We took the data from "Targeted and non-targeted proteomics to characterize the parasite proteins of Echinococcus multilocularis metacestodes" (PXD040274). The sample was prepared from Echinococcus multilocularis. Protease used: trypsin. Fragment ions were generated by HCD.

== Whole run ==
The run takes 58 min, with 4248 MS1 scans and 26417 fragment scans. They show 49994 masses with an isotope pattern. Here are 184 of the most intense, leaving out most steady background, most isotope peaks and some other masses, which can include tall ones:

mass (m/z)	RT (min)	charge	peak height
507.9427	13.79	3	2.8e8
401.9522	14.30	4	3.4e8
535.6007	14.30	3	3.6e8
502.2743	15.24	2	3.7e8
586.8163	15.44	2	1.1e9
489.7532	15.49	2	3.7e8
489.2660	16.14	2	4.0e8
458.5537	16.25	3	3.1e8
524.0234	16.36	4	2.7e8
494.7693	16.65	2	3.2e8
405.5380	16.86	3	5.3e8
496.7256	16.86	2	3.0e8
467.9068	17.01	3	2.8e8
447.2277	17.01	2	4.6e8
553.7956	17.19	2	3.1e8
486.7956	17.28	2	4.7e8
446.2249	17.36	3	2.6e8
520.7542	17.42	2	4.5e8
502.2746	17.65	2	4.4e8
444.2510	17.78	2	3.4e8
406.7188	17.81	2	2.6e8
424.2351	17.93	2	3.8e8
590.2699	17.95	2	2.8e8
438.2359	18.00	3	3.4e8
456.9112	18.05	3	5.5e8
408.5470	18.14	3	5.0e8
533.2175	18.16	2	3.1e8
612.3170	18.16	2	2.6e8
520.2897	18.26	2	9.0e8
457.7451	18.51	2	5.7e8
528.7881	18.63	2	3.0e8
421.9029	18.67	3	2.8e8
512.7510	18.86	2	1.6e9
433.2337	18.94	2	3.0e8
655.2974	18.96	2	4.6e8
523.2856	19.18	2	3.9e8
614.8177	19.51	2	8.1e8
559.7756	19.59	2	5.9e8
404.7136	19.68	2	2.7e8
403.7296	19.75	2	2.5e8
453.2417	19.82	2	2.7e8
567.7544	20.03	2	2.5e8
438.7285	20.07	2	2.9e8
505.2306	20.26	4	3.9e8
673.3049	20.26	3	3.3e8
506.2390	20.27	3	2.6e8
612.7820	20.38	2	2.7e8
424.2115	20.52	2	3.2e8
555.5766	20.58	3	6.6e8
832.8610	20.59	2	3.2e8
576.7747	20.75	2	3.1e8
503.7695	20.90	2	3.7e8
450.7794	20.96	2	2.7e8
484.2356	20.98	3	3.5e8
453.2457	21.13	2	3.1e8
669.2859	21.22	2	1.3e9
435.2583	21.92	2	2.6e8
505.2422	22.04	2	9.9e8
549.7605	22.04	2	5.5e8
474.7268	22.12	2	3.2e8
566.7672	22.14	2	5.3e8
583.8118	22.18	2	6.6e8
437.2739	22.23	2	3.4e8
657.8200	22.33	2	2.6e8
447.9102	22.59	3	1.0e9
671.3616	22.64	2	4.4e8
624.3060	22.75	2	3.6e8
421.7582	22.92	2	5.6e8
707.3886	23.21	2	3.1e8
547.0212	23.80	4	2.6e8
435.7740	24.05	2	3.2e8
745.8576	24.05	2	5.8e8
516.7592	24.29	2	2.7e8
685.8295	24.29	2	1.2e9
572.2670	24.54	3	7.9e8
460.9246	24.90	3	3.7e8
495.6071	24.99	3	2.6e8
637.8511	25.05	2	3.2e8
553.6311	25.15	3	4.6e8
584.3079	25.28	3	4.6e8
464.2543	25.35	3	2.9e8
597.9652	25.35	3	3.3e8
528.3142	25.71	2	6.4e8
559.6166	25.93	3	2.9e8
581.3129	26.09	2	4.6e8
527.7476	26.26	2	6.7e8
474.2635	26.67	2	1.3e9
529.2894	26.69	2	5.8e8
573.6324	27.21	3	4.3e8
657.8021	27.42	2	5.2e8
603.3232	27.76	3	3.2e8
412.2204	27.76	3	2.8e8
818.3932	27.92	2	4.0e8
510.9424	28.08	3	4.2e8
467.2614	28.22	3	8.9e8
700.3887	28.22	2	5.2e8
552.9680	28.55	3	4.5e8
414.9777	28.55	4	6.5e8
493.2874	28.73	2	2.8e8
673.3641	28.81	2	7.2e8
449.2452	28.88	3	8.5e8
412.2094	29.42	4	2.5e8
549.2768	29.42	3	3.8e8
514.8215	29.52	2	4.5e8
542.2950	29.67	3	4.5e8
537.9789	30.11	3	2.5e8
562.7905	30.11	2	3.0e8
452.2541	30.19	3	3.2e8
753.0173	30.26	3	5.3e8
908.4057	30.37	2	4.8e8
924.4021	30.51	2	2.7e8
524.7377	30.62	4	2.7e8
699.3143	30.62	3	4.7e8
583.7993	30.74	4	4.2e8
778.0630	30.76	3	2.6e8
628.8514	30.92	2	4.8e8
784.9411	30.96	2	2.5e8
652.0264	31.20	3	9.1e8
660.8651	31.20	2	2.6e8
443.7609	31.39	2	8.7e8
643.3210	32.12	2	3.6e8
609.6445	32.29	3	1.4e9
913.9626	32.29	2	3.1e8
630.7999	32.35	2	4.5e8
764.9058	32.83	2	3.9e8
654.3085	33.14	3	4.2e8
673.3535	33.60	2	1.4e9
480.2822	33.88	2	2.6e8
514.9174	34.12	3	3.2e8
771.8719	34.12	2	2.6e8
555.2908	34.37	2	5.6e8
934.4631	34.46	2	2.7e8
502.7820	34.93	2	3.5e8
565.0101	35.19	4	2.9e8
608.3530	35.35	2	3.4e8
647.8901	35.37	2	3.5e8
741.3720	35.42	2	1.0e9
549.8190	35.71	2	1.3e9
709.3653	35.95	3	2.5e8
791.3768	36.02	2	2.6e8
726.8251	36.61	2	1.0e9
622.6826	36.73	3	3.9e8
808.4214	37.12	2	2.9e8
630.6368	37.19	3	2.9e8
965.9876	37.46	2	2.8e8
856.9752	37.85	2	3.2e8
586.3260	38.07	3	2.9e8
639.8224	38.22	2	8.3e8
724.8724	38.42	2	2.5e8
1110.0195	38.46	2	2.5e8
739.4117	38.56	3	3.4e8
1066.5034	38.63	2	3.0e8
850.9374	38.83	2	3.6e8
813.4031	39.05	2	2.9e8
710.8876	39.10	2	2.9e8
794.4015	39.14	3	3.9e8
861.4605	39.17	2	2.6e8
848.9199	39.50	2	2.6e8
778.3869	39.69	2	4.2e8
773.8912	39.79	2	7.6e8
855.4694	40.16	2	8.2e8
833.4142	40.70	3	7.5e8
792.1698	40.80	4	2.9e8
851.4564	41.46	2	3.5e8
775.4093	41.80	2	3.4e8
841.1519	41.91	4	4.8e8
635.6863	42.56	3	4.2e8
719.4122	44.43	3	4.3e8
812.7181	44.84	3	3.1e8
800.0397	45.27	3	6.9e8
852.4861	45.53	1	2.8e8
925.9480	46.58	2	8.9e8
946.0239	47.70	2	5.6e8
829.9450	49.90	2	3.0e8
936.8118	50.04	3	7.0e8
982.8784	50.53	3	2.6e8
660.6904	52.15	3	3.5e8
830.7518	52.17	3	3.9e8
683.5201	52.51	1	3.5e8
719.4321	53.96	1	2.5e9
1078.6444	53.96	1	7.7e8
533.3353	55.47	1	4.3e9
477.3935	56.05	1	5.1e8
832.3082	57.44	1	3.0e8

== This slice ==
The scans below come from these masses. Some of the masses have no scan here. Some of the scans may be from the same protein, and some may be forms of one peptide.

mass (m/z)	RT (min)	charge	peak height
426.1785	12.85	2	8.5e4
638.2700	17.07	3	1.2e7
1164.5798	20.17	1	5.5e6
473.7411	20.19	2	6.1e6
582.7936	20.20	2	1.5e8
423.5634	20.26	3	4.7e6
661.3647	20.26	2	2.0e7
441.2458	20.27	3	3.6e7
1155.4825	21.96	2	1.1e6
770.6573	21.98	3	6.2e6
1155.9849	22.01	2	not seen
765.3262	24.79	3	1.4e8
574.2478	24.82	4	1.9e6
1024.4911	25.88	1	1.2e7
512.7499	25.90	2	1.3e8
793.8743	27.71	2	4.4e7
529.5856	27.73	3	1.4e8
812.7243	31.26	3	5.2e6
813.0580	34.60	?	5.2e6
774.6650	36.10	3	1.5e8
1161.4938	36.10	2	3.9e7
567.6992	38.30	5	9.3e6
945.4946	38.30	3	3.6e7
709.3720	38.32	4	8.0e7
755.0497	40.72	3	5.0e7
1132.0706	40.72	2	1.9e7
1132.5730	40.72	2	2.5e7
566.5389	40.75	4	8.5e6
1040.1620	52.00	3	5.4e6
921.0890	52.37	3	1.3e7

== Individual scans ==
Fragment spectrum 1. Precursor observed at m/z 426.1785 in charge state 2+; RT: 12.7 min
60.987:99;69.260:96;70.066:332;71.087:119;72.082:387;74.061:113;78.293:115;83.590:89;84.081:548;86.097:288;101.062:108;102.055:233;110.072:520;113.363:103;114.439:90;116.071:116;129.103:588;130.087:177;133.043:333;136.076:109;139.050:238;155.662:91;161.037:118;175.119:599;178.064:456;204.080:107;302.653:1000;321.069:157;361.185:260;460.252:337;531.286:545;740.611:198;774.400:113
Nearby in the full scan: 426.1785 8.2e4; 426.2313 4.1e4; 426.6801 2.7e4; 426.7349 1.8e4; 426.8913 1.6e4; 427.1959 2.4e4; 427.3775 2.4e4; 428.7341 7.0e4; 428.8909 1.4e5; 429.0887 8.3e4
Proposed peptide: C(+57.02)C(+57.02)AVADR
Match confidence: confident
From: Succinate dehydrogenase [ubiquinone] flavoprotein subunit, mitochondrial (EmuJ_000422600, A0A068Y498)
Ion assignments: 72.082: Imm-V, 133.043: a1, 175.119: y1, 321.069: b2, 361.185: y3, 460.252: y4, 531.286: y5

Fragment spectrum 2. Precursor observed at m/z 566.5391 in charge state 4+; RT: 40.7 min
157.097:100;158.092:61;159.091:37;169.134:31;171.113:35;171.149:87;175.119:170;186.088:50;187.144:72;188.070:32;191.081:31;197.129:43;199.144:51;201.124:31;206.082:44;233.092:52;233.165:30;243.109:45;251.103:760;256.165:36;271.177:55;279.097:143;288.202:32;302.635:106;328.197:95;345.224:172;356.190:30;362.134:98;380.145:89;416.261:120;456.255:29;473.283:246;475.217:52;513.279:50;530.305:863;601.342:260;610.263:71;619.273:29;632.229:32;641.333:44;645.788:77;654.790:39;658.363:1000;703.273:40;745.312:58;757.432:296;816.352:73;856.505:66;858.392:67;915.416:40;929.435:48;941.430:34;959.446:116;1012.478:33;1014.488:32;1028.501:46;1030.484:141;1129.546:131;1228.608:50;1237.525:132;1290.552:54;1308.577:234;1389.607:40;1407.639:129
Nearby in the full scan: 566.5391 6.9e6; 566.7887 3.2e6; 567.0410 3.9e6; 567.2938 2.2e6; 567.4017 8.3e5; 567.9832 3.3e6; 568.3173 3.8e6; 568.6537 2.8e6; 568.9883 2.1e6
Proposed peptide: DYTIIDHTYDAVVVGAGGAGLR
Match confidence: confident
From: Succinate dehydrogenase [ubiquinone] flavoprotein subunit, mitochondrial (EmuJ_000422600, A0A068Y498)
Ion assignments: 157.097: VG internal, 158.092: y1-NH3, 171.113: AV internal, 171.149: VV-CO internal, 175.119: y1, 186.088: GAG internal, 199.144: VV internal, 243.109: GAGG internal, 251.103: a2, 256.165: VVG internal, 271.177: y2-NH3, 279.097: b2, 288.202: y2, 328.197: y3-NH3, 345.224: y3, 362.134: b3-H2O, 380.145: b3, 416.261: y4, 456.255: y5-NH3, 473.283: y5, 475.217: b4-H2O, 513.279: y6-NH3, 530.305: y6, 601.342: y7, 610.263: b10-H2O²⁺, 619.273: b10²⁺, 641.333: y8-NH3, 645.788: b11-H2O²⁺, 654.790: b11²⁺, 658.363: y8, 757.432: y9, 856.505: y10, 858.392: b7, 941.430: b8-H2O, 959.446: b8, 1290.552: b11-H2O, 1308.577: b11, 1407.639: b12

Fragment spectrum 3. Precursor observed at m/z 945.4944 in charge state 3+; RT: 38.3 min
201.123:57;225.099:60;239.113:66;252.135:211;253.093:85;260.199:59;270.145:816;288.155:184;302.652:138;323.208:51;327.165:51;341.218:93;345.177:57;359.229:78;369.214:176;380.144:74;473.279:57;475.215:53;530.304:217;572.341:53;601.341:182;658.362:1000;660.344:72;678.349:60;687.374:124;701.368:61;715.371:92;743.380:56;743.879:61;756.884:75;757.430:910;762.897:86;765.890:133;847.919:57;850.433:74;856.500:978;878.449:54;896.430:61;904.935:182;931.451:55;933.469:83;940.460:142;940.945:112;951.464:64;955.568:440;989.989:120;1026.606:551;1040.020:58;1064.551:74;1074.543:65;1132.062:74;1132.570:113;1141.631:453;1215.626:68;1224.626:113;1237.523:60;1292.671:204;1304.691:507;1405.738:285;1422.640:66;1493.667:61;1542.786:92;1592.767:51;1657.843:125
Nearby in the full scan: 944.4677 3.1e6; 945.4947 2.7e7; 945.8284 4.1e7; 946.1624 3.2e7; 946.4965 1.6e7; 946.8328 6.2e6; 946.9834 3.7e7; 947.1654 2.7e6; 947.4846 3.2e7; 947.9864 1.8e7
Against scan 2, the neutral mass is about 571.33 Da heavier. The peaks in common include scan 2's y5, y6, y7, y8, y9 and y10. Moved by the same mass, divided by the ion's charge: that scan's b2 to 850.433 (b8 here), b3 to 951.464 (b9 here), b10²⁺ to 904.935 (b16²⁺ here), b11²⁺ to 940.460 (b17²⁺ here).
Proposed peptide: VSTVGKDYTIIDHTYDAVVVGAGGAGLR
Match confidence: confident
From: Succinate dehydrogenase [ubiquinone] flavoprotein subunit, mitochondrial (EmuJ_000422600, A0A068Y498)
Ion assignments: 201.123: TV internal, 225.099: DH-CO internal, 239.113: HT internal, 253.093: DH internal, 270.145: b3-H2O, 288.155: b3, 345.177: STVG internal, 369.214: b4-H2O, 380.144: DYT internal, 473.279: y5, 530.304: y6, 572.341: b6, 601.341: y7, 658.362: y8, 687.374: b7, 715.371: b13²⁺, 756.884: b14-H2O²⁺, 757.430: y9, 762.897: y16-H2O²⁺, 765.890: b14²⁺, 850.433: b8, 856.500: y10, 896.430: b16-NH3²⁺, 904.935: b16²⁺, 931.451: b17-H2O²⁺, 933.469: b9-H2O, 940.460: b17²⁺, 951.464: b9, 955.568: y11, 989.989: b18²⁺, 1026.606: y12, 1064.551: b10, 1074.543: y21²⁺, 1132.062: y22²⁺, 1132.570: y22²⁺ isotope, 1141.631: y13, 1215.626: y24-H2O²⁺, 1224.626: y24²⁺, 1292.671: b12, 1304.691: y14, 1405.738: y15, 1542.786: y16, 1657.843: y17

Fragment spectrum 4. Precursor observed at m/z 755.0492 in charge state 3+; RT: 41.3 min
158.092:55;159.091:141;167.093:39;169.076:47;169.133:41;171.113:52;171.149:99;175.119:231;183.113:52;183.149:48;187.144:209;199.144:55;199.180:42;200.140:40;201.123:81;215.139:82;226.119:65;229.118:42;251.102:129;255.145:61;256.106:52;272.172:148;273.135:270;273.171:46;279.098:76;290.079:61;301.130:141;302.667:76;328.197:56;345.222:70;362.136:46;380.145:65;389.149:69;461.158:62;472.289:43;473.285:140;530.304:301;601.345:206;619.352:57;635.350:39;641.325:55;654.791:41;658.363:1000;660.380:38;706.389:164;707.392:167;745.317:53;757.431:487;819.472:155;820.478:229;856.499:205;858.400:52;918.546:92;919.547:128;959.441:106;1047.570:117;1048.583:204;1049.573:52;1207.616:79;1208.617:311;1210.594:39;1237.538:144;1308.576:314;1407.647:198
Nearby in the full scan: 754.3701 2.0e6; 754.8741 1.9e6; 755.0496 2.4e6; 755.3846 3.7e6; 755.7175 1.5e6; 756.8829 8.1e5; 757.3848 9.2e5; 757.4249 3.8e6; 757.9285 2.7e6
Same neutral mass as scan 2, in a different charge state. Recurring here: that scan's y1, y3, y5, y6, y7, y8, y9 and y10.
Proposed peptide: DYTIIDHTYDAVVVGAGGAGLR
Match confidence: confident
From: Succinate dehydrogenase [ubiquinone] flavoprotein subunit, mitochondrial (EmuJ_000422600, A0A068Y498)
Ion assignments: 158.092: y1-NH3, 171.113: AV internal, 171.149: VV-CO internal, 175.119: y1, 187.144: TI-CO internal, 199.144: VV internal, 201.123: ID-CO internal, 215.139: TI internal, 229.118: ID internal, 251.102: a2, 279.098: b2, 328.197: y3-NH3, 345.222: y3, 362.136: b3-H2O, 380.145: b3, 473.285: y5, 530.304: y6, 601.345: y7, 654.791: b11²⁺, 658.363: y8, 757.431: y9, 856.499: y10, 858.400: b7, 959.441: b8, 1237.538: b10, 1308.576: b11, 1407.647: b12

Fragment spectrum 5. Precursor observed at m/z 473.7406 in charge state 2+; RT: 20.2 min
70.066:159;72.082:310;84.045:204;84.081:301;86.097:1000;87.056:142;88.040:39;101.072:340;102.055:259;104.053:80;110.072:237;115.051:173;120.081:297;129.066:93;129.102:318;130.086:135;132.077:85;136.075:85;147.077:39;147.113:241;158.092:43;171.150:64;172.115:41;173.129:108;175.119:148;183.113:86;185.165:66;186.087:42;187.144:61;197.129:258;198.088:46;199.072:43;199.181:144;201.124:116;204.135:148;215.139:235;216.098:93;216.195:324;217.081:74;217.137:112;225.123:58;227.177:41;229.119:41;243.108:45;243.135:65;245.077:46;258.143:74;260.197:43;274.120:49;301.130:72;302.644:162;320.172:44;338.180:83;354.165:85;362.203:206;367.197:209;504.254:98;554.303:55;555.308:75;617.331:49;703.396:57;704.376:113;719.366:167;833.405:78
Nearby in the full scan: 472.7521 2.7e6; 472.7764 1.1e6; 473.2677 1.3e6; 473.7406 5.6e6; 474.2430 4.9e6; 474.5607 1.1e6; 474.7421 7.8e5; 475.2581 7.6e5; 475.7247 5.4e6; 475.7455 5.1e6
Proposed peptide: GGQSLHYGK
Match confidence: confident
From: Succinate dehydrogenase [ubiquinone] flavoprotein subunit, mitochondrial (EmuJ_000422600, A0A068Y498)
Ion assignments: 84.045: Imm-Q-NH3, 84.081: Imm-K-NH3, 86.097: Imm-L/I, 87.056: a2, 101.072: Imm-Q, 110.072: Imm-H, 115.051: b2, 129.102: y1-H2O, 130.086: y1-NH3, 136.075: Imm-Y, 147.113: y1, 204.135: y2, 243.108: b3, 320.172: SLH-H2O internal, 338.180: SLH internal, 367.197: y3, 504.254: y4, 617.331: y5, 704.376: y6

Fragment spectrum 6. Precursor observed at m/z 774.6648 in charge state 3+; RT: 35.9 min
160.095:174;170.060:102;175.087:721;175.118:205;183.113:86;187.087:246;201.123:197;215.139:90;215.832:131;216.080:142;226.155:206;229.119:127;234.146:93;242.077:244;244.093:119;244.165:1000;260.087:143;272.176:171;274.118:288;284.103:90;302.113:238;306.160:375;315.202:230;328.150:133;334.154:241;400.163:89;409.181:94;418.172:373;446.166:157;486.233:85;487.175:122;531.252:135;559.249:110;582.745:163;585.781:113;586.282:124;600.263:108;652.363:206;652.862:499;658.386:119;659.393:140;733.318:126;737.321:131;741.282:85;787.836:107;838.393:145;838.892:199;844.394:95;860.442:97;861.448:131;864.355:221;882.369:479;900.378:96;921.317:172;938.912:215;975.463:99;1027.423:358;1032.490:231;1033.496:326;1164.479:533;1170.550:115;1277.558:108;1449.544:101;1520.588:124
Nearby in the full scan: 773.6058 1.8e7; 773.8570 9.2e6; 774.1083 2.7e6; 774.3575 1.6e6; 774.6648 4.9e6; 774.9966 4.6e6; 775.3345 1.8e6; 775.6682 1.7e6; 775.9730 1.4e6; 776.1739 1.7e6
Proposed peptide: GSDWLGDQDAIHYMC(+57.02)EEAPK
Match confidence: confident
From: Succinate dehydrogenase [ubiquinone] flavoprotein subunit, mitochondrial (EmuJ_000422600, A0A068Y498)
Ion assignments: 226.155: y2-H2O, 242.077: b3-H2O, 244.165: y2, 260.087: b3, 315.202: y3, 418.172: a4, 446.166: b4, 531.252: a5, 559.249: b5, 582.745: y9²⁺, 733.318: y6, 787.836: y13-NH3²⁺, 864.355: y7, 882.369: y15²⁺, 938.912: y16²⁺, 1027.423: y8, 1164.479: y9, 1277.558: y10

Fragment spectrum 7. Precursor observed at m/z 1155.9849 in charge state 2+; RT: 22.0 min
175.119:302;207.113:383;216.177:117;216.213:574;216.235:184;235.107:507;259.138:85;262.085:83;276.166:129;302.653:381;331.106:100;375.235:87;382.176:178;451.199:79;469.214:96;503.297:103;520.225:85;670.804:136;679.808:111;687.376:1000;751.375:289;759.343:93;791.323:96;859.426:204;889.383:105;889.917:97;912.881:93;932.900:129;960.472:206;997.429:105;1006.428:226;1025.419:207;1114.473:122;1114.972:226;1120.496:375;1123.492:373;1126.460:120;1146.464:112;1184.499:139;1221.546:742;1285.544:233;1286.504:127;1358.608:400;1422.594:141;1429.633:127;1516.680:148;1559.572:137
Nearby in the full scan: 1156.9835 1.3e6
Proposed peptide: AYFSC(+57.02)TSAHTC(+57.02)TGDGTAM(+15.99)VTR picked at isotope +1
Match confidence: confident
From: Succinate dehydrogenase [ubiquinone] flavoprotein subunit, mitochondrial (EmuJ_000422600, A0A068Y498)
Ion assignments: 175.119: y1, 207.113: a2, 235.107: b2, 259.138: y2-NH3, 276.166: y2, 375.235: y3, 382.176: b3, 451.199: b4-H2O, 469.214: b4, 687.376: y7-CH4SO, 751.375: y7, 859.426: y9-CH4SO, 960.472: y10-CH4SO, 1025.419: b9, 1126.460: b10, 1146.464: precursor-H2O²⁺, 1184.499: y11, 1221.546: y12-CH4SO, 1285.544: y12, 1286.504: b11, 1358.608: y13-CH4SO, 1422.594: y13, 1516.680: y15-CH4SO, 1559.572: b14

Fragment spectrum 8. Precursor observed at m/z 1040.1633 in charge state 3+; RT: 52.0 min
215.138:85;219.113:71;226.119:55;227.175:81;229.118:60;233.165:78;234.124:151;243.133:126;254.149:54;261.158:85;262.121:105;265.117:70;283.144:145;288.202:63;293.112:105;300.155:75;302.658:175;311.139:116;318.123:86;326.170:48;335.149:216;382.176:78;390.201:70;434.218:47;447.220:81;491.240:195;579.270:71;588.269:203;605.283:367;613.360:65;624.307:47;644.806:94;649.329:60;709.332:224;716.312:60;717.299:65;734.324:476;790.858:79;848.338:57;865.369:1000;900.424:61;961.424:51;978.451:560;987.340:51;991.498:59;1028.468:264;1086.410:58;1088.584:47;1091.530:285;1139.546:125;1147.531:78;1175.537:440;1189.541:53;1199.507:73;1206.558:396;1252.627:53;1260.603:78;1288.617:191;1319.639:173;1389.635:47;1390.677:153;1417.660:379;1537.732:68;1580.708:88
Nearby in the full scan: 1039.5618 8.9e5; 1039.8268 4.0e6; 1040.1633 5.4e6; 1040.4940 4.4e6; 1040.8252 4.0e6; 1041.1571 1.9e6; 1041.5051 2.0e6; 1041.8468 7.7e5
Proposed peptide: SLRYETDYFIEYFALDLLMENGVC(+57.02)R picked at isotope +1
Match confidence: confident
From: Succinate dehydrogenase [ubiquinone] flavoprotein subunit, mitochondrial (EmuJ_000422600, A0A068Y498)
Ion assignments: 215.138: IE-CO internal, 219.113: FA internal, 227.175: LL internal, 229.118: LD internal, 233.165: FI-CO internal, 243.133: IE internal, 261.158: FI internal, 265.117: YE-CO internal, 283.144: YF-CO internal, 293.112: YE internal, 300.155: ALD internal, 311.139: YF internal, 318.123: y2-NH3, 335.149: y2, 382.176: YFA internal, 390.201: FIE internal, 434.218: y3, 447.220: FALD internal, 491.240: y4, 579.270: b9-H2O²⁺, 588.269: b9²⁺, 605.283: y5, 644.806: b10²⁺, 649.329: b5, 709.332: b11²⁺, 716.312: y6-H2O, 717.299: y6-NH3, 734.324: y6, 790.858: b12²⁺, 848.338: y7-NH3, 865.369: y7, 961.424: y8-NH3, 978.451: y8, 1028.468: b8, 1091.530: y9, 1147.531: a9, 1175.537: b9, 1189.541: y10-NH3, 1206.558: y10, 1288.617: b10, 1319.639: y11, 1390.677: y12, 1417.660: b11, 1537.732: y13, 1580.708: b12

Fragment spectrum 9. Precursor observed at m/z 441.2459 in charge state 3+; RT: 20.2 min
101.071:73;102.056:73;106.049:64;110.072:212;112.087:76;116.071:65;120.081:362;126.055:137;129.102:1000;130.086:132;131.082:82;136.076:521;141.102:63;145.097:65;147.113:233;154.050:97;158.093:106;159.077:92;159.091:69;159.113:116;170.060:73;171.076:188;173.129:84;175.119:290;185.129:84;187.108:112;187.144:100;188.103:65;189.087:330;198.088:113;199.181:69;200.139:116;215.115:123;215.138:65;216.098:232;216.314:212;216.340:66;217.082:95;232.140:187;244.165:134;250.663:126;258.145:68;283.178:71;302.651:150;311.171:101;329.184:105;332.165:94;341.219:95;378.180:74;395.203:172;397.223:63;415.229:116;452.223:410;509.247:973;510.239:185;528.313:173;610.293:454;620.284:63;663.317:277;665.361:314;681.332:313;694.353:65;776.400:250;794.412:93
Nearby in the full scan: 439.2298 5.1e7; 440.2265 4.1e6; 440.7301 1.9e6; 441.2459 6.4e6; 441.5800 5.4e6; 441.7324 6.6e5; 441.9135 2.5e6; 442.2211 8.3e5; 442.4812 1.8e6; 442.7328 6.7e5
Proposed peptide: AKNTILATGGYGR
Match confidence: confident
From: Succinate dehydrogenase [ubiquinone] flavoprotein subunit, mitochondrial (EmuJ_000422600, A0A068Y498)
Ion assignments: 112.087: Imm-R-NH3, 131.082: TG-CO internal, 136.076: Imm-Y, 158.093: y1-NH3, 159.077: TG internal, 175.119: y1, 185.129: LA internal, 187.144: TI-CO internal, 188.103: NT-CO internal, 198.088: NT-H2O internal, 200.139: b2, 215.115: y2-NH3, 215.138: TI internal, 216.098: NT internal, 232.140: y2, 332.165: y7-H2O²⁺, 378.180: y3-NH3, 395.203: y3, 397.223: b4-H2O, 415.229: b4, 452.223: y4, 509.247: y5, 528.313: b5, 610.293: y6, 663.317: y7-H2O, 681.332: y7, 776.400: y8-H2O, 794.412: y8

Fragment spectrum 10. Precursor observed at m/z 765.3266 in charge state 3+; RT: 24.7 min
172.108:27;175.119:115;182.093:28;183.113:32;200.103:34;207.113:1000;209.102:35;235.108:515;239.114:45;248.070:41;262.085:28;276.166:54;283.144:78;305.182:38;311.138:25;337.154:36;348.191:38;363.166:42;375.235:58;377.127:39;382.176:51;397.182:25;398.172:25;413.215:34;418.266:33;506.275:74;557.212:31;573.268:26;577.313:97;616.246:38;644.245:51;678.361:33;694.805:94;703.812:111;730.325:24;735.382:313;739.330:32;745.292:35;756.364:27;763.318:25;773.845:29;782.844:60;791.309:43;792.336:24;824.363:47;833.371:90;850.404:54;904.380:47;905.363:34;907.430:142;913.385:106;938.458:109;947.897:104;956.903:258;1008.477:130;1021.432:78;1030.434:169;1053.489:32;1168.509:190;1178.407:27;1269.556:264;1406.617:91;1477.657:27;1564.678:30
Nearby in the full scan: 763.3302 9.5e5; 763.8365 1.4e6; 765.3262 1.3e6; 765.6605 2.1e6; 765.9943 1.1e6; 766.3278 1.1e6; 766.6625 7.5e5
Proposed peptide: AYFSC(+57.02)TSAHTC(+57.02)TGDGTAMVTR
Match confidence: confident
From: Succinate dehydrogenase [ubiquinone] flavoprotein subunit, mitochondrial (EmuJ_000422600, A0A068Y498)
Ion assignments: 175.119: y1, 207.113: a2, 209.102: AH internal, 235.108: b2, 239.114: HT internal, 248.070: SC(+57.02) internal, 262.085: C(+57.02)T internal, 276.166: y2, 283.144: YF-CO internal, 311.138: YF internal, 375.235: y3, 382.176: b3, 397.182: TSAH internal, 398.172: YFS internal, 506.275: y4, 577.313: y5, 678.361: y6, 694.805: y13-H2O²⁺, 703.812: y13²⁺, 730.325: y14-H2O²⁺, 735.382: y7, 739.330: y14²⁺, 773.845: y15-H2O²⁺, 782.844: y15²⁺, 824.363: y16-H2O²⁺, 833.371: y16²⁺, 850.404: y8, 904.380: y17-H2O²⁺, 907.430: y9, 913.385: y17²⁺, 947.897: y18-H2O²⁺, 956.903: y18²⁺, 1008.477: y10, 1021.432: y19-H2O²⁺, 1030.434: y19²⁺, 1168.509: y11, 1269.556: y12, 1406.617: y13, 1477.657: y14, 1564.678: y15
Looks chimeric with: QAYIDPDLAEHEK, 2+, precursor 764.87. Ions: 200.103: b2, 363.166: b3, 413.215: y3, 938.458: y8, 1053.489: y9

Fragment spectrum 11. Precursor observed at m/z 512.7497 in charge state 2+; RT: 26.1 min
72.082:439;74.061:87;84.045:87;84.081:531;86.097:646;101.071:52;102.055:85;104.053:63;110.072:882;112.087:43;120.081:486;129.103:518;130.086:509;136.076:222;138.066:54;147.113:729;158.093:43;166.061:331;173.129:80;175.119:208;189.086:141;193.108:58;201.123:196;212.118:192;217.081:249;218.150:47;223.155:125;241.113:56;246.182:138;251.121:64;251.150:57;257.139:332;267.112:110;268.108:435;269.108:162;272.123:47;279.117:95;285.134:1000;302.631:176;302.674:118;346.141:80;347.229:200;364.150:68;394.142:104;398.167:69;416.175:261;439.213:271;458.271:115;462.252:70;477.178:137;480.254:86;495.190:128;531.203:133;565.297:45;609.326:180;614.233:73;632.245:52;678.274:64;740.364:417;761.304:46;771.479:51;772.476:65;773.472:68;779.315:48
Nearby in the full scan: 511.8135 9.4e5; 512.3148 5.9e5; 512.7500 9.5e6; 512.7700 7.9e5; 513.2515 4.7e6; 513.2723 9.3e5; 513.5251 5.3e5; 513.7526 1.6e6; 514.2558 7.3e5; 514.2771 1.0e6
Proposed peptide: FHMFDTVK
Match confidence: confident
From: Succinate dehydrogenase [ubiquinone] flavoprotein subunit, mitochondrial (EmuJ_000422600, A0A068Y498)
Ion assignments: 72.082: Imm-V, 74.061: Imm-T, 84.081: Imm-K-NH3, 104.053: Imm-M, 110.072: Imm-H, 120.081: Imm-F, 129.103: y1-H2O, 130.086: y1-NH3, 147.113: y1, 173.129: TV-CO internal, 189.086: DT-CO internal, 201.123: TV internal, 217.081: DT internal, 241.113: HM-CO internal, 246.182: y2, 251.121: MF-CO internal, 257.139: a2, 269.108: HM internal, 279.117: MF internal, 285.134: b2, 346.141: FDT-H2O internal, 347.229: y3, 364.150: FDT internal, 394.142: MFD internal, 398.167: b3-H2O, 416.175: b3, 439.213: y7²⁺, 462.252: y4, 495.190: MFDT internal, 531.203: HMFD internal, 609.326: y5, 678.274: b5, 740.364: y6, 761.304: b6-H2O, 779.315: b6

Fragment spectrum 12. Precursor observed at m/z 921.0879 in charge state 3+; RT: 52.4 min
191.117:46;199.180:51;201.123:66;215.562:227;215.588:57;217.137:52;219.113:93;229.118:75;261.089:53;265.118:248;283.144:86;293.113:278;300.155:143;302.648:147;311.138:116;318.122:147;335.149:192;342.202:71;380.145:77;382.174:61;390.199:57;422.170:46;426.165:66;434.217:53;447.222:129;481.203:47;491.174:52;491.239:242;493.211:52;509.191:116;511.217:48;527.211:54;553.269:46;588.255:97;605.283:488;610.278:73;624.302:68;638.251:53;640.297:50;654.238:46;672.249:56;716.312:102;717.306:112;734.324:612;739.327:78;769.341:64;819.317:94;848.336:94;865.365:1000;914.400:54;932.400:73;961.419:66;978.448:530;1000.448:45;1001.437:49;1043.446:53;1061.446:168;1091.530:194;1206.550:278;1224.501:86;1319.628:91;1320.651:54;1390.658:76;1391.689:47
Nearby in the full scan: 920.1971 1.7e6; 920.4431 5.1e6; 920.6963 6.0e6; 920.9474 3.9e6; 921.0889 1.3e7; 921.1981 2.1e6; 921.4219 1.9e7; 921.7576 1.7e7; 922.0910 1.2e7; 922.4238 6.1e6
Proposed peptide: YETDYFIEYFALDLLMENGVC(+57.02)R
Match confidence: confident
From: Succinate dehydrogenase [ubiquinone] flavoprotein subunit, mitochondrial (EmuJ_000422600, A0A068Y498)
Ion assignments: 191.117: FA-CO internal, 201.123: LD-CO internal, 219.113: FA internal, 229.118: LD internal, 261.089: ME internal, 265.118: a2, 283.144: YF-CO internal, 293.113: b2, 300.155: ALD internal, 311.138: YF internal, 318.122: y2-NH3, 335.149: y2, 342.202: LDL internal, 380.145: TDY internal, 382.174: YFA internal, 390.199: FIE internal, 426.165: DYF internal, 434.217: y3, 447.222: FALD internal, 491.174: b4-H2O, 491.239: y4, 509.191: b4, 511.217: EYFA internal, 527.211: TDYF internal, 588.255: y5-NH3, 605.283: y5, 654.238: b5-H2O, 672.249: b5, 716.312: y6-H2O, 734.324: y6, 819.317: b6, 848.336: y7-NH3, 865.365: y7, 914.400: b7-H2O, 932.400: b7, 961.419: y8-NH3, 978.448: y8, 1061.446: b8, 1091.530: y9, 1206.550: y10, 1224.501: b9

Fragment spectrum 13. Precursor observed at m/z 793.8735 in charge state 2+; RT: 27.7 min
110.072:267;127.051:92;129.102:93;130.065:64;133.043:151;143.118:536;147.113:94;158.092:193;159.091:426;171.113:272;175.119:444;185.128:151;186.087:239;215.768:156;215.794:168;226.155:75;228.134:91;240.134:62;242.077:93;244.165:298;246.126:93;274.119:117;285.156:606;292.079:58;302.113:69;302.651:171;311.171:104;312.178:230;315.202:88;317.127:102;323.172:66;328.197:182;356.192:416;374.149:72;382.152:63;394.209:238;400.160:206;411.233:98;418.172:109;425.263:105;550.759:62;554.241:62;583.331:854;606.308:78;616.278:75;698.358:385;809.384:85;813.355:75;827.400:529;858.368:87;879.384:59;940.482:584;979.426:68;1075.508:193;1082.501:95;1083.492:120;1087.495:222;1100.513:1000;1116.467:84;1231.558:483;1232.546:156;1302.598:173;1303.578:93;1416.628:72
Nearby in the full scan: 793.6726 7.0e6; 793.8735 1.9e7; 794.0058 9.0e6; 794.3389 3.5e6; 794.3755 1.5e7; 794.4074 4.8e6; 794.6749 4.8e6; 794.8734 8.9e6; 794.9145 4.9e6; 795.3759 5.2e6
Proposed peptide: GINAMC(+57.02)LEDGTIHR
Match confidence: confident
From: Succinate dehydrogenase [ubiquinone] flavoprotein subunit, mitochondrial (EmuJ_000422600, A0A068Y498)
Ion assignments: 110.072: Imm-H, 133.043: Imm-C(cam), 143.118: a2, 158.092: y1-NH3, 171.113: b2, 175.119: y1, 186.087: NA internal, 228.134: IN internal, 285.156: b3, 292.079: MC(+57.02) internal, 312.178: y2, 317.127: NAM internal, 328.197: a4, 356.192: b4, 425.263: y3, 550.759: y9²⁺, 583.331: y5, 616.278: y10²⁺, 698.358: y6, 809.384: y7-H2O, 827.400: y7, 940.482: y8, 1082.501: y9-H2O, 1083.492: y9-NH3, 1100.513: y9, 1231.558: y10, 1302.598: y11, 1416.628: y12

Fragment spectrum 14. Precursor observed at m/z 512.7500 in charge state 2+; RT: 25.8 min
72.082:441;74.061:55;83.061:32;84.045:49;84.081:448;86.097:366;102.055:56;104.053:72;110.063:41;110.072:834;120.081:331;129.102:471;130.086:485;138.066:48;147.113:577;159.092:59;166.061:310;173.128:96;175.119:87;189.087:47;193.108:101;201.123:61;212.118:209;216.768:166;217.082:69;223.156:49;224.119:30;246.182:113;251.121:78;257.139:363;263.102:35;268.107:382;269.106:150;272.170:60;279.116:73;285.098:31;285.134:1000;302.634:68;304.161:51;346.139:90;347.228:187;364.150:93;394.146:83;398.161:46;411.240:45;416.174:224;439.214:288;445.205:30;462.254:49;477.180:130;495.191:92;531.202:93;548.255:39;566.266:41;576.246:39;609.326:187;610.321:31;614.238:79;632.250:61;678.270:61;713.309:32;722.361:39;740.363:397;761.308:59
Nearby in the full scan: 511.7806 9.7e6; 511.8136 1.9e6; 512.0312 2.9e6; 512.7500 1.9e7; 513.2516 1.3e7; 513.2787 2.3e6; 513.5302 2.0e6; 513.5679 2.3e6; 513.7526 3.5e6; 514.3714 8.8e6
Same precursor as scan 11 and at about the same time. Shared peaks include that scan's b5, y1, y2, y3, y4, y5, y6 and y7²⁺.
Proposed peptide: FHMFDTVK
Match confidence: confident
From: Succinate dehydrogenase [ubiquinone] flavoprotein subunit, mitochondrial (EmuJ_000422600, A0A068Y498)
Ion assignments: 72.082: Imm-V, 74.061: Imm-T, 84.081: Imm-K-NH3, 104.053: Imm-M, 110.072: Imm-H, 120.081: Imm-F, 129.102: y1-H2O, 130.086: y1-NH3, 147.113: y1, 173.128: TV-CO internal, 189.087: DT-CO internal, 201.123: TV internal, 217.082: DT internal, 246.182: y2, 251.121: MF-CO internal, 257.139: a2, 263.102: FD internal, 269.106: HM internal, 279.116: MF internal, 285.134: b2, 346.139: FDT-H2O internal, 347.228: y3, 364.150: FDT internal, 394.146: MFD internal, 398.161: b3-H2O, 416.174: b3, 439.214: y7²⁺, 462.254: y4, 495.191: MFDT internal, 531.202: HMFD internal, 609.326: y5, 678.270: b5, 740.363: y6, 761.308: b6-H2O

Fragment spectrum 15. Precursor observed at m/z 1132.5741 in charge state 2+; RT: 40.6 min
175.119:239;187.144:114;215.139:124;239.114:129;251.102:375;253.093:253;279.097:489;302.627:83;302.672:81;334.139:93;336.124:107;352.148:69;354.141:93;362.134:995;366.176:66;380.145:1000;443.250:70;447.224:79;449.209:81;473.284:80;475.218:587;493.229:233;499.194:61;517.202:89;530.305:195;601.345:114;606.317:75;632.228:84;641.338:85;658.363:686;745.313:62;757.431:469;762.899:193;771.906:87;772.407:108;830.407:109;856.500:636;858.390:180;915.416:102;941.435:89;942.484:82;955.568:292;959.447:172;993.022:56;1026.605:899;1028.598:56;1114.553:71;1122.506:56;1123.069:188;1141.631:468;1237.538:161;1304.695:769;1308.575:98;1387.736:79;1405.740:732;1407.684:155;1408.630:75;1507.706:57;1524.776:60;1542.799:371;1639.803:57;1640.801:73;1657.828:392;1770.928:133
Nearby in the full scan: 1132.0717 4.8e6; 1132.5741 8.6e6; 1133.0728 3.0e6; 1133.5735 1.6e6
Proposed peptide: DYTIIDHTYDAVVVGAGGAGLR picked at isotope +1
Match confidence: confident
From: Succinate dehydrogenase [ubiquinone] flavoprotein subunit, mitochondrial (EmuJ_000422600, A0A068Y498)
Ion assignments: 175.119: y1, 187.144: TI-CO internal, 215.139: TI internal, 239.114: HT internal, 251.102: a2, 253.093: DH internal, 279.097: b2, 352.148: a3, 354.141: DHT internal, 362.134: b3-H2O, 366.176: IDH internal, 380.145: b3, 443.250: TIID internal, 473.284: y5, 475.218: b4-H2O, 493.229: b4, 517.202: DHTY internal, 530.305: y6, 601.345: y7, 606.317: b5, 641.338: y8-NH3, 658.363: y8, 757.431: y9, 762.899: y16-H2O²⁺, 771.906: y16²⁺, 772.407: y16²⁺ isotope, 856.500: y10, 941.435: b8-H2O, 955.568: y11, 959.447: b8, 993.022: y20²⁺, 1026.605: y12, 1122.506: b9, 1123.069: precursor-H2O²⁺, 1141.631: y13, 1237.538: b10, 1304.695: y14, 1308.575: b11, 1387.736: y15-H2O, 1405.740: y15, 1542.799: y16, 1639.803: y17-H2O, 1640.801: y17-NH3, 1657.828: y17

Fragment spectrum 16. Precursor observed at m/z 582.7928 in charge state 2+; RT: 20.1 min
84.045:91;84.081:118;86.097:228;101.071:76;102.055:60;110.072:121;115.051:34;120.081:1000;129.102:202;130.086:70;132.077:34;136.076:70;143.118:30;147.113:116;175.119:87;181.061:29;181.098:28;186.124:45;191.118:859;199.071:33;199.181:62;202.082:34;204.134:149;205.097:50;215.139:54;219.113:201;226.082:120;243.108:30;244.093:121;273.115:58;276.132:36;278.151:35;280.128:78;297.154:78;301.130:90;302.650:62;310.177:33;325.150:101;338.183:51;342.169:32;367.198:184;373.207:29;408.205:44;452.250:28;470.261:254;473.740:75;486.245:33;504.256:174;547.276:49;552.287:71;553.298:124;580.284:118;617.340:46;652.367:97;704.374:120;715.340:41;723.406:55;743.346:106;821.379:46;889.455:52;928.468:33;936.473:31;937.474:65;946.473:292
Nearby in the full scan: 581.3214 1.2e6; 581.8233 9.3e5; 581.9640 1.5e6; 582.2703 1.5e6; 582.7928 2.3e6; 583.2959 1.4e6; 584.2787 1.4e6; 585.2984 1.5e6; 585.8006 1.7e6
Compared with scan 5, this peptide measures about 218.10 Da heavier. The two peak together, so the shorter may have broken off the longer in the ion source. Shared peaks include that scan's y1, y2, y3, y4, y5 and y6.
Proposed peptide: AFGGQSLHYGK
Match confidence: confident
From: Succinate dehydrogenase [ubiquinone] flavoprotein subunit, mitochondrial (EmuJ_000422600, A0A068Y498)
Ion assignments: 84.045: Imm-Q-NH3, 84.081: Imm-K-NH3, 86.097: Imm-L/I, 101.071: Imm-Q, 110.072: Imm-H, 115.051: GG internal, 120.081: Imm-F, 129.102: y1-H2O, 130.086: y1-NH3, 136.076: Imm-Y, 147.113: y1, 186.124: y2-H2O, 191.118: a2, 204.134: y2, 205.097: FG internal, 219.113: b2, 243.108: GGQ internal, 276.132: b3, 301.130: HY internal, 338.183: SLH internal, 367.198: y3, 408.205: y7-NH3²⁺, 473.740: y9²⁺, 486.245: y4-H2O, 504.256: y4, 547.276: y10²⁺, 617.340: y5, 704.374: y6, 889.455: y8, 928.468: y9-H2O, 946.473: y9

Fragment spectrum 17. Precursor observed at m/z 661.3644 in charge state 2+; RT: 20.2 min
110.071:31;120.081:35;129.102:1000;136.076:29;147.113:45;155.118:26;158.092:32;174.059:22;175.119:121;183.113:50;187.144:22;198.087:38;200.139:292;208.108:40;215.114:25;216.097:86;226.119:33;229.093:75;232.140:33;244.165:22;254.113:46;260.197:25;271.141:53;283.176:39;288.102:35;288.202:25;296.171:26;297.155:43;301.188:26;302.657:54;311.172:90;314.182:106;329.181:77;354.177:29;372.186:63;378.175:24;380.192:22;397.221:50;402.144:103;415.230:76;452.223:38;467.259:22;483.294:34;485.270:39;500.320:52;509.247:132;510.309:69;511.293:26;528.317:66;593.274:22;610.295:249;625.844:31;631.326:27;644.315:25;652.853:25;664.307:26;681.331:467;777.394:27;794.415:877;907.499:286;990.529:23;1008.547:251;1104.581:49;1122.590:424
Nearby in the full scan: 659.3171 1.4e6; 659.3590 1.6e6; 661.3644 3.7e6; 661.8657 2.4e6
Same neutral mass as scan 9, in a different charge state and at about the same time. Recurring here: that scan's b5, y1, y2, y4, y5, y6, y7 and y8.
Proposed peptide: AKNTILATGGYGR
Match confidence: confident
From: Succinate dehydrogenase [ubiquinone] flavoprotein subunit, mitochondrial (EmuJ_000422600, A0A068Y498)
Ion assignments: 136.076: Imm-Y, 158.092: y1-NH3, 175.119: y1, 183.113: b2-NH3, 198.087: NT-H2O internal, 200.139: b2, 215.114: y2-NH3, 216.097: NT internal, 232.140: y2, 296.171: b3-H2O, 297.155: b3-NH3, 311.172: NTI-H2O internal, 314.182: b3, 329.181: NTI internal, 378.175: y3-NH3, 397.221: b4-H2O, 415.230: b4, 452.223: y4, 500.320: a5, 509.247: y5, 528.317: b5, 593.274: y6-NH3, 610.295: y6, 625.844: y12²⁺, 652.853: precursor-NH3²⁺, 664.307: y7-NH3, 681.331: y7, 777.394: y8-NH3, 794.415: y8, 907.499: y9, 990.529: y10-H2O, 1008.547: y10, 1104.581: y11-H2O, 1122.590: y11

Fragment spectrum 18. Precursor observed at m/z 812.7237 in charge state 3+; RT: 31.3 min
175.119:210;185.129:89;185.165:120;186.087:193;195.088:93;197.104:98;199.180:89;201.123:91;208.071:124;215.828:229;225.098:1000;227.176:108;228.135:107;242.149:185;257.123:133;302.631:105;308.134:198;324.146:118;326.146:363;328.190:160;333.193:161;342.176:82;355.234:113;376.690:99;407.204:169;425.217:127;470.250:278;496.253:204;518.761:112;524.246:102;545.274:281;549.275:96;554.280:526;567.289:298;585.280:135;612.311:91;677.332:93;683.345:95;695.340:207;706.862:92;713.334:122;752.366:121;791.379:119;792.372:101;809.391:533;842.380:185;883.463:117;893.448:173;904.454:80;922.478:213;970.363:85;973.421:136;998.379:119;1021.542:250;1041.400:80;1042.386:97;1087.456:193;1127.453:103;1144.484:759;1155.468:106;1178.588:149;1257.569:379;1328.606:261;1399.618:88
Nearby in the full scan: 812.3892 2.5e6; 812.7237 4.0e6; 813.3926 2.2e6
Proposed peptide: SHTVAAQGGINAALGNMEQDHWK picked at isotope +1
Match confidence: confident
From: Succinate dehydrogenase [ubiquinone] flavoprotein subunit, mitochondrial (EmuJ_000422600, A0A068Y498)
Ion assignments: 185.129: AL internal, 186.087: QG internal, 197.104: a2, 201.123: TV internal, 225.098: b2, 228.135: IN internal, 242.149: VAA internal, 257.123: AQG internal, 308.134: b3-H2O, 324.146: HW internal, 326.146: b3, 333.193: y2, 342.176: GGIN internal, 376.690: b8²⁺, 407.204: b4-H2O, 425.217: b4, 470.250: y3, 496.253: b5, 518.761: b11²⁺, 545.274: b12-H2O²⁺, 549.275: b6-H2O, 554.280: b12²⁺, 567.289: b6, 585.280: y4, 677.332: b7-H2O, 695.340: b7, 713.334: y5, 752.366: b8, 791.379: b9-H2O, 792.372: b9-NH3, 809.391: b9, 842.380: y6, 904.454: b10-H2O, 922.478: b10, 973.421: y7, 1087.456: y8, 1127.453: y9-NH3, 1144.484: y9, 1178.588: b13, 1257.569: y10, 1328.606: y11

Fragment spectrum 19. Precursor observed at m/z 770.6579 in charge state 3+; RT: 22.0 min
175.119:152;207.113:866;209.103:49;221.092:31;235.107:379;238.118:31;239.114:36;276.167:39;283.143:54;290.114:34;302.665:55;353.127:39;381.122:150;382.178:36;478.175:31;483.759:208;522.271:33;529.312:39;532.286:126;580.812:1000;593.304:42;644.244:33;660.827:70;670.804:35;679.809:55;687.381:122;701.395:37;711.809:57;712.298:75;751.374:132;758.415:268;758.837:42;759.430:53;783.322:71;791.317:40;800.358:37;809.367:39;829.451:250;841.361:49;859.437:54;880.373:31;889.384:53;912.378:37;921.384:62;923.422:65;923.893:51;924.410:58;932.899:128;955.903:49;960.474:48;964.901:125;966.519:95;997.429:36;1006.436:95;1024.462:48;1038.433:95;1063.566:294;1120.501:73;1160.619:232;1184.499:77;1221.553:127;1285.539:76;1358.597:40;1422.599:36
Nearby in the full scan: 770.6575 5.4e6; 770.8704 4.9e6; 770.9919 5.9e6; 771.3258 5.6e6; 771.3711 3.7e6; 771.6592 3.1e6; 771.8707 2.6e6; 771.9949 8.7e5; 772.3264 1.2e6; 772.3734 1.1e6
Against scan 10, this peptide measures about 15.99 Da heavier. Shared peaks include scan 10's b2, b3, y1 and y2. Shifted by that mass: that scan's y4 to 522.271, y5 to 593.304, y7 to 751.374, y9 to 923.422, y10 to 1024.462.
Proposed peptide: AYFSC(+57.02)TSAHTC(+57.02)TGDGTAM(+15.99)VTR
Match confidence: confident
From: Succinate dehydrogenase [ubiquinone] flavoprotein subunit, mitochondrial (EmuJ_000422600, A0A068Y498)
Ion assignments: 175.119: y1, 207.113: a2, 235.107: b2, 276.167: y2, 382.178: b3, 522.271: y4, 593.304: y5, 679.809: y13-CH4SO²⁺, 687.381: y7-CH4SO, 711.809: y13²⁺, 751.374: y7, 809.367: y16-CH4SO²⁺, 841.361: y16²⁺, 889.384: y17-CH4SO²⁺, 912.378: y17-H2O²⁺, 921.384: y17²⁺, 923.422: y9, 932.899: y18-CH4SO²⁺, 955.903: y18-H2O²⁺, 960.474: y10-CH4SO, 964.901: y18²⁺, 1006.436: y19-CH4SO²⁺, 1024.462: y10, 1038.433: y19²⁺, 1120.501: y11-CH4SO, 1184.499: y11, 1221.553: y12-CH4SO, 1285.539: y12, 1422.599: y13
Looks chimeric with: YGC(+57.02)PPHAGGGIGLER, 2+, precursor 770.87. Ions: 221.092: b2, 381.122: b3, 478.175: b4, 701.395: y7, 758.415: y8, 783.322: b7, 829.451: y9, 1063.566: y11, 1160.619: y12

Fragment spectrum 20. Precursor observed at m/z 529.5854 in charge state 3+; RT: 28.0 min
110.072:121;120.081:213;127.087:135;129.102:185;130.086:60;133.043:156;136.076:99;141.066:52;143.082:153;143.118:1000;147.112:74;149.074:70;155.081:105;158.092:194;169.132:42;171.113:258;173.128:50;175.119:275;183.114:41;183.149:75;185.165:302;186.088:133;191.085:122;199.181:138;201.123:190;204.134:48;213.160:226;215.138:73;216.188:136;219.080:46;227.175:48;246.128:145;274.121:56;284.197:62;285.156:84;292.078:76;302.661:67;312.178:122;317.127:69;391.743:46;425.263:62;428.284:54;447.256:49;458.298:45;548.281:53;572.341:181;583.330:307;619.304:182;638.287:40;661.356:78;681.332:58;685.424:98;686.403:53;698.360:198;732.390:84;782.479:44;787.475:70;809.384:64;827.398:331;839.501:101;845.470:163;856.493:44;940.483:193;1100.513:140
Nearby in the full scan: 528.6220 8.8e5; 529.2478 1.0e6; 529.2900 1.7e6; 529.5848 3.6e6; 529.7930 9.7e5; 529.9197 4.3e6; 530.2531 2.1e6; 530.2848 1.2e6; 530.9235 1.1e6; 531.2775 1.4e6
Same neutral mass as scan 13, at another charge and at about the same time. Recurring here: scan 13's y1, y2, y3, y5, y6, y7, y8 and y9.
Proposed peptide: GINAMC(+57.02)LEDGTIHR
Match confidence: confident
From: Succinate dehydrogenase [ubiquinone] flavoprotein subunit, mitochondrial (EmuJ_000422600, A0A068Y498)
Ion assignments: 110.072: Imm-H, 133.043: Imm-C(cam), 143.118: a2, 158.092: y1-NH3, 171.113: b2, 175.119: y1, 186.088: NA internal, 215.138: TI internal, 246.128: C(+57.02)L-CO internal, 274.121: C(+57.02)L internal, 285.156: b3, 292.078: MC(+57.02) internal, 312.178: y2, 317.127: NAM internal, 425.263: y3, 583.330: y5, 681.332: y6-NH3, 698.360: y6, 809.384: y7-H2O, 827.398: y7, 940.483: y8, 1100.513: y9

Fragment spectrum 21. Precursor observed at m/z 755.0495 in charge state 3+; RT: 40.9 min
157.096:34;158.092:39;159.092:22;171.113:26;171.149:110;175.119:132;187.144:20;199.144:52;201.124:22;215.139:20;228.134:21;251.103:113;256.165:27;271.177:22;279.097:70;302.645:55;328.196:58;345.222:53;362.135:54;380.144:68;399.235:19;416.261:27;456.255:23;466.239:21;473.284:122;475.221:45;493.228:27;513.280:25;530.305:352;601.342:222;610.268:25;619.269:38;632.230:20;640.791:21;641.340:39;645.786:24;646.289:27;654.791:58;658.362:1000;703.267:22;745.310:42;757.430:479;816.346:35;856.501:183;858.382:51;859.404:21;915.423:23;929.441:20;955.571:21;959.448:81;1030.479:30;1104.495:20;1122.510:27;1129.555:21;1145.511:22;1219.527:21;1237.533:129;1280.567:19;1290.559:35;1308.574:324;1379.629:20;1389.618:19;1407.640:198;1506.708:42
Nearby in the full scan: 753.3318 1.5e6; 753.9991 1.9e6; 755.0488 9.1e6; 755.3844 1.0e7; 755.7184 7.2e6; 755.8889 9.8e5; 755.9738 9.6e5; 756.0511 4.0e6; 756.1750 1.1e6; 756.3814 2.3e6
The same neutral mass as scan 2, in a different charge state and at about the same time. Recurring here: scan 2's y3, y4, y5, y6, y7, y8, y9 and y10.
Proposed peptide: DYTIIDHTYDAVVVGAGGAGLR
Match confidence: confident
From: Succinate dehydrogenase [ubiquinone] flavoprotein subunit, mitochondrial (EmuJ_000422600, A0A068Y498)
Ion assignments: 157.096: VG internal, 158.092: y1-NH3, 171.113: AV internal, 171.149: VV-CO internal, 175.119: y1, 187.144: TI-CO internal, 199.144: VV internal, 215.139: TI internal, 228.134: VGA internal, 251.103: a2, 256.165: VVG internal, 271.177: y2-NH3, 279.097: b2, 328.196: y3-NH3, 345.222: y3, 362.135: b3-H2O, 380.144: b3, 399.235: y4-NH3, 416.261: y4, 456.255: y5-NH3, 473.284: y5, 475.221: b4-H2O, 493.228: b4, 513.280: y6-NH3, 530.305: y6, 601.342: y7, 610.268: b10-H2O²⁺, 619.269: b10²⁺, 641.340: y8-NH3, 645.786: b11-H2O²⁺, 646.289: b11-H2O²⁺ isotope, 654.791: b11²⁺, 658.362: y8, 757.430: y9, 856.501: y10, 955.571: y11, 959.448: b8, 1104.495: b9-H2O, 1122.510: b9, 1219.527: b10-H2O, 1237.533: b10, 1290.559: b11-H2O, 1308.574: b11, 1407.640: b12, 1506.708: b13

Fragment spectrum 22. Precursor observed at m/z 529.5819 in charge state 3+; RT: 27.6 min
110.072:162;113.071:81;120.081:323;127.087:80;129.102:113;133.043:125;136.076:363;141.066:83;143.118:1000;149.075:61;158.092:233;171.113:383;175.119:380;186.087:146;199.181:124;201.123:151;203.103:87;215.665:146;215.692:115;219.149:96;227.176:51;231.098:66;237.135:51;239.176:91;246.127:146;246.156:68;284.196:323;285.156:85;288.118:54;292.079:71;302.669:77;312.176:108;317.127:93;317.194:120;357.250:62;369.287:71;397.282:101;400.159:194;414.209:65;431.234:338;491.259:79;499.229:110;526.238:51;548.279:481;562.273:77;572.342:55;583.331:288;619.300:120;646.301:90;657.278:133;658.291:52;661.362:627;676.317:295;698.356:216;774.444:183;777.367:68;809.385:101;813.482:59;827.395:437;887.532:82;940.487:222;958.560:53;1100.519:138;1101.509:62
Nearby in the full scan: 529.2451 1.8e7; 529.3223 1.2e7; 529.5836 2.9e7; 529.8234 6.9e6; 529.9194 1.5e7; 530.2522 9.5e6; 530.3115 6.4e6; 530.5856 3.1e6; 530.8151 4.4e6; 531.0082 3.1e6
Same neutral mass as scan 13, at another charge and at about the same time. The peaks in common include scan 13's b3, y1, y2, y5, y6, y7, y8 and y9.
Proposed peptide: GINAMC(+57.02)LEDGTIHR
Match confidence: fairly confident
From: Succinate dehydrogenase [ubiquinone] flavoprotein subunit, mitochondrial (EmuJ_000422600, A0A068Y498)
Ion assignments: 110.072: Imm-H, 133.043: Imm-C(cam), 143.118: a2, 158.092: y1-NH3, 171.113: b2, 175.119: y1, 285.156: b3, 312.176: y2, 317.127: NAM internal, 414.209: y7²⁺, 583.331: y5, 698.356: y6, 809.385: y7-H2O, 827.395: y7, 940.487: y8, 1100.519: y9
Looks chimeric with: FDHVFYTGGMNAAR, 3+, precursor 529.25. Ions: 246.156: y2, 317.194: y3, 400.159: b3, 431.234: y4, 499.229: b4, 562.273: y5, 619.300: y6, 646.301: b5, 676.317: y7, 777.367: y8

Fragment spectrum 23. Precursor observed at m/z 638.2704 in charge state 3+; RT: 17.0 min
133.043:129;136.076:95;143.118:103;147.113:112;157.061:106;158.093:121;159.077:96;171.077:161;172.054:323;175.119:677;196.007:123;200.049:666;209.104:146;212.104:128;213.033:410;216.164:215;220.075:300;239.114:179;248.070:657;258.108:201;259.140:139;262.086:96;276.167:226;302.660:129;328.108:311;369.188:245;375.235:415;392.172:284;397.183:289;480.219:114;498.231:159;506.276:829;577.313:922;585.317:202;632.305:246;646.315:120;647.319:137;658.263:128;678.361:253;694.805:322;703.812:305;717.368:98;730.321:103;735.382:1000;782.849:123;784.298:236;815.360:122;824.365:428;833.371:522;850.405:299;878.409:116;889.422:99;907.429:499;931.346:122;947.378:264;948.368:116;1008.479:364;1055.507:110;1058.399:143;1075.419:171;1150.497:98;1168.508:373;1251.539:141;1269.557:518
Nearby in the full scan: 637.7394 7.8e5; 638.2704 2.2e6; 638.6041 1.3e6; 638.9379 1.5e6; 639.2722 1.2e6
Relative to scan 10, this peptide measures about 381.17 Da lighter. Shared peaks include that scan's y8, y9, y10, y11, y12, y13²⁺, y15²⁺ and y16²⁺.
Proposed peptide: SC(+57.02)TSAHTC(+57.02)TGDGTAMVTR
Match confidence: confident
From: Succinate dehydrogenase [ubiquinone] flavoprotein subunit, mitochondrial (EmuJ_000422600, A0A068Y498)
Ion assignments: 133.043: Imm-C(cam), 158.093: y1-NH3, 159.077: SA internal, 175.119: y1, 209.104: AH internal, 220.075: a2, 239.114: HT internal, 248.070: b2, 259.140: y2-NH3, 262.086: C(+57.02)T internal, 276.167: y2, 375.235: y3, 397.183: TSAH internal, 506.276: y4, 577.313: y5, 678.361: y6, 694.805: y13-H2O²⁺, 703.812: y13²⁺, 717.368: y7-H2O, 730.321: y14-H2O²⁺, 735.382: y7, 782.849: y15²⁺, 824.365: y16-H2O²⁺, 833.371: y16²⁺, 850.405: y8, 889.422: y9-H2O, 907.429: y9, 1008.479: y10, 1150.497: y11-H2O, 1168.508: y11, 1251.539: y12-H2O, 1269.557: y12

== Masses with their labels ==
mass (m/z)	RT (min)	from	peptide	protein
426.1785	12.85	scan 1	C(+57.02)C(+57.02)AVADR	Succinate dehydrogenase [ubiquinone] flavoprotein subunit, mitochondrial (A0A068Y498)
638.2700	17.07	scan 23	SC(+57.02)TSAHTC(+57.02)TGDGTAMVTR	Succinate dehydrogenase [ubiquinone] flavoprotein subunit, mitochondrial (A0A068Y498)
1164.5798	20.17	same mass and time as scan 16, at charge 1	AFGGQSLHYGK	Succinate dehydrogenase [ubiquinone] flavoprotein subunit, mitochondrial (A0A068Y498)
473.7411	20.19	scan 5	GGQSLHYGK	Succinate dehydrogenase [ubiquinone] flavoprotein subunit, mitochondrial (A0A068Y498)
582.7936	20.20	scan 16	AFGGQSLHYGK	Succinate dehydrogenase [ubiquinone] flavoprotein subunit, mitochondrial (A0A068Y498)
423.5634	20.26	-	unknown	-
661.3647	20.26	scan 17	AKNTILATGGYGR	Succinate dehydrogenase [ubiquinone] flavoprotein subunit, mitochondrial (A0A068Y498)
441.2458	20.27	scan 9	AKNTILATGGYGR	Succinate dehydrogenase [ubiquinone] flavoprotein subunit, mitochondrial (A0A068Y498)
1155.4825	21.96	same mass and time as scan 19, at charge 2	AYFSC(+57.02)TSAHTC(+57.02)TGDGTAM(+15.99)VTR	Succinate dehydrogenase [ubiquinone] flavoprotein subunit, mitochondrial (A0A068Y498)
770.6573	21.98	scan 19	AYFSC(+57.02)TSAHTC(+57.02)TGDGTAM(+15.99)VTR	Succinate dehydrogenase [ubiquinone] flavoprotein subunit, mitochondrial (A0A068Y498)
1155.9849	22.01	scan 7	AYFSC(+57.02)TSAHTC(+57.02)TGDGTAM(+15.99)VTR picked at isotope +1	Succinate dehydrogenase [ubiquinone] flavoprotein subunit, mitochondrial (A0A068Y498)
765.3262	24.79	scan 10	AYFSC(+57.02)TSAHTC(+57.02)TGDGTAMVTR	Succinate dehydrogenase [ubiquinone] flavoprotein subunit, mitochondrial (A0A068Y498)
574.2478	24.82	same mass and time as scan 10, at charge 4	AYFSC(+57.02)TSAHTC(+57.02)TGDGTAMVTR	Succinate dehydrogenase [ubiquinone] flavoprotein subunit, mitochondrial (A0A068Y498)
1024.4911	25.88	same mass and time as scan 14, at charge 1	FHMFDTVK	Succinate dehydrogenase [ubiquinone] flavoprotein subunit, mitochondrial (A0A068Y498)
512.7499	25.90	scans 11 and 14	FHMFDTVK	Succinate dehydrogenase [ubiquinone] flavoprotein subunit, mitochondrial (A0A068Y498)
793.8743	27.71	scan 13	GINAMC(+57.02)LEDGTIHR	Succinate dehydrogenase [ubiquinone] flavoprotein subunit, mitochondrial (A0A068Y498)
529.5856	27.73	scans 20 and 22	GINAMC(+57.02)LEDGTIHR	Succinate dehydrogenase [ubiquinone] flavoprotein subunit, mitochondrial (A0A068Y498)
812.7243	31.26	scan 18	SHTVAAQGGINAALGNMEQDHWK picked at isotope +1	Succinate dehydrogenase [ubiquinone] flavoprotein subunit, mitochondrial (A0A068Y498)
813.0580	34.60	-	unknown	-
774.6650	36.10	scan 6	GSDWLGDQDAIHYMC(+57.02)EEAPK	Succinate dehydrogenase [ubiquinone] flavoprotein subunit, mitochondrial (A0A068Y498)
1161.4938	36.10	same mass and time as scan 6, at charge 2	GSDWLGDQDAIHYMC(+57.02)EEAPK	Succinate dehydrogenase [ubiquinone] flavoprotein subunit, mitochondrial (A0A068Y498)
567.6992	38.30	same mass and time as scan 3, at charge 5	VSTVGKDYTIIDHTYDAVVVGAGGAGLR	Succinate dehydrogenase [ubiquinone] flavoprotein subunit, mitochondrial (A0A068Y498)
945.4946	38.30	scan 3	VSTVGKDYTIIDHTYDAVVVGAGGAGLR	Succinate dehydrogenase [ubiquinone] flavoprotein subunit, mitochondrial (A0A068Y498)
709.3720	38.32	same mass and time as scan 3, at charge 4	VSTVGKDYTIIDHTYDAVVVGAGGAGLR	Succinate dehydrogenase [ubiquinone] flavoprotein subunit, mitochondrial (A0A068Y498)
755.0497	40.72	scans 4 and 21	DYTIIDHTYDAVVVGAGGAGLR	Succinate dehydrogenase [ubiquinone] flavoprotein subunit, mitochondrial (A0A068Y498)
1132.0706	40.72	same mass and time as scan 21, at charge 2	DYTIIDHTYDAVVVGAGGAGLR	Succinate dehydrogenase [ubiquinone] flavoprotein subunit, mitochondrial (A0A068Y498)
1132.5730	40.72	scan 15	DYTIIDHTYDAVVVGAGGAGLR picked at isotope +1	Succinate dehydrogenase [ubiquinone] flavoprotein subunit, mitochondrial (A0A068Y498)
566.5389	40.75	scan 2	DYTIIDHTYDAVVVGAGGAGLR	Succinate dehydrogenase [ubiquinone] flavoprotein subunit, mitochondrial (A0A068Y498)
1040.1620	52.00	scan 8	SLRYETDYFIEYFALDLLMENGVC(+57.02)R picked at isotope +1	Succinate dehydrogenase [ubiquinone] flavoprotein subunit, mitochondrial (A0A068Y498)
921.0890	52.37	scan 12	YETDYFIEYFALDLLMENGVC(+57.02)R	Succinate dehydrogenase [ubiquinone] flavoprotein subunit, mitochondrial (A0A068Y498)

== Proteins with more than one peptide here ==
- Scans 1, 2, 3, 4, 5, 6, 7, 8, 9, 10, 11, 12, 13, 14, 15, 16, 17, 18, 19, 20, 21, 22 and 23: 14 peptides of Succinate dehydrogenase [ubiquinone] flavoprotein subunit, mitochondrial (EmuJ_000422600, A0A068Y498). These scans cover residues 42-69, 92-142, 166-176, 183-189, 202-240 and 243-276 of its 661 residues.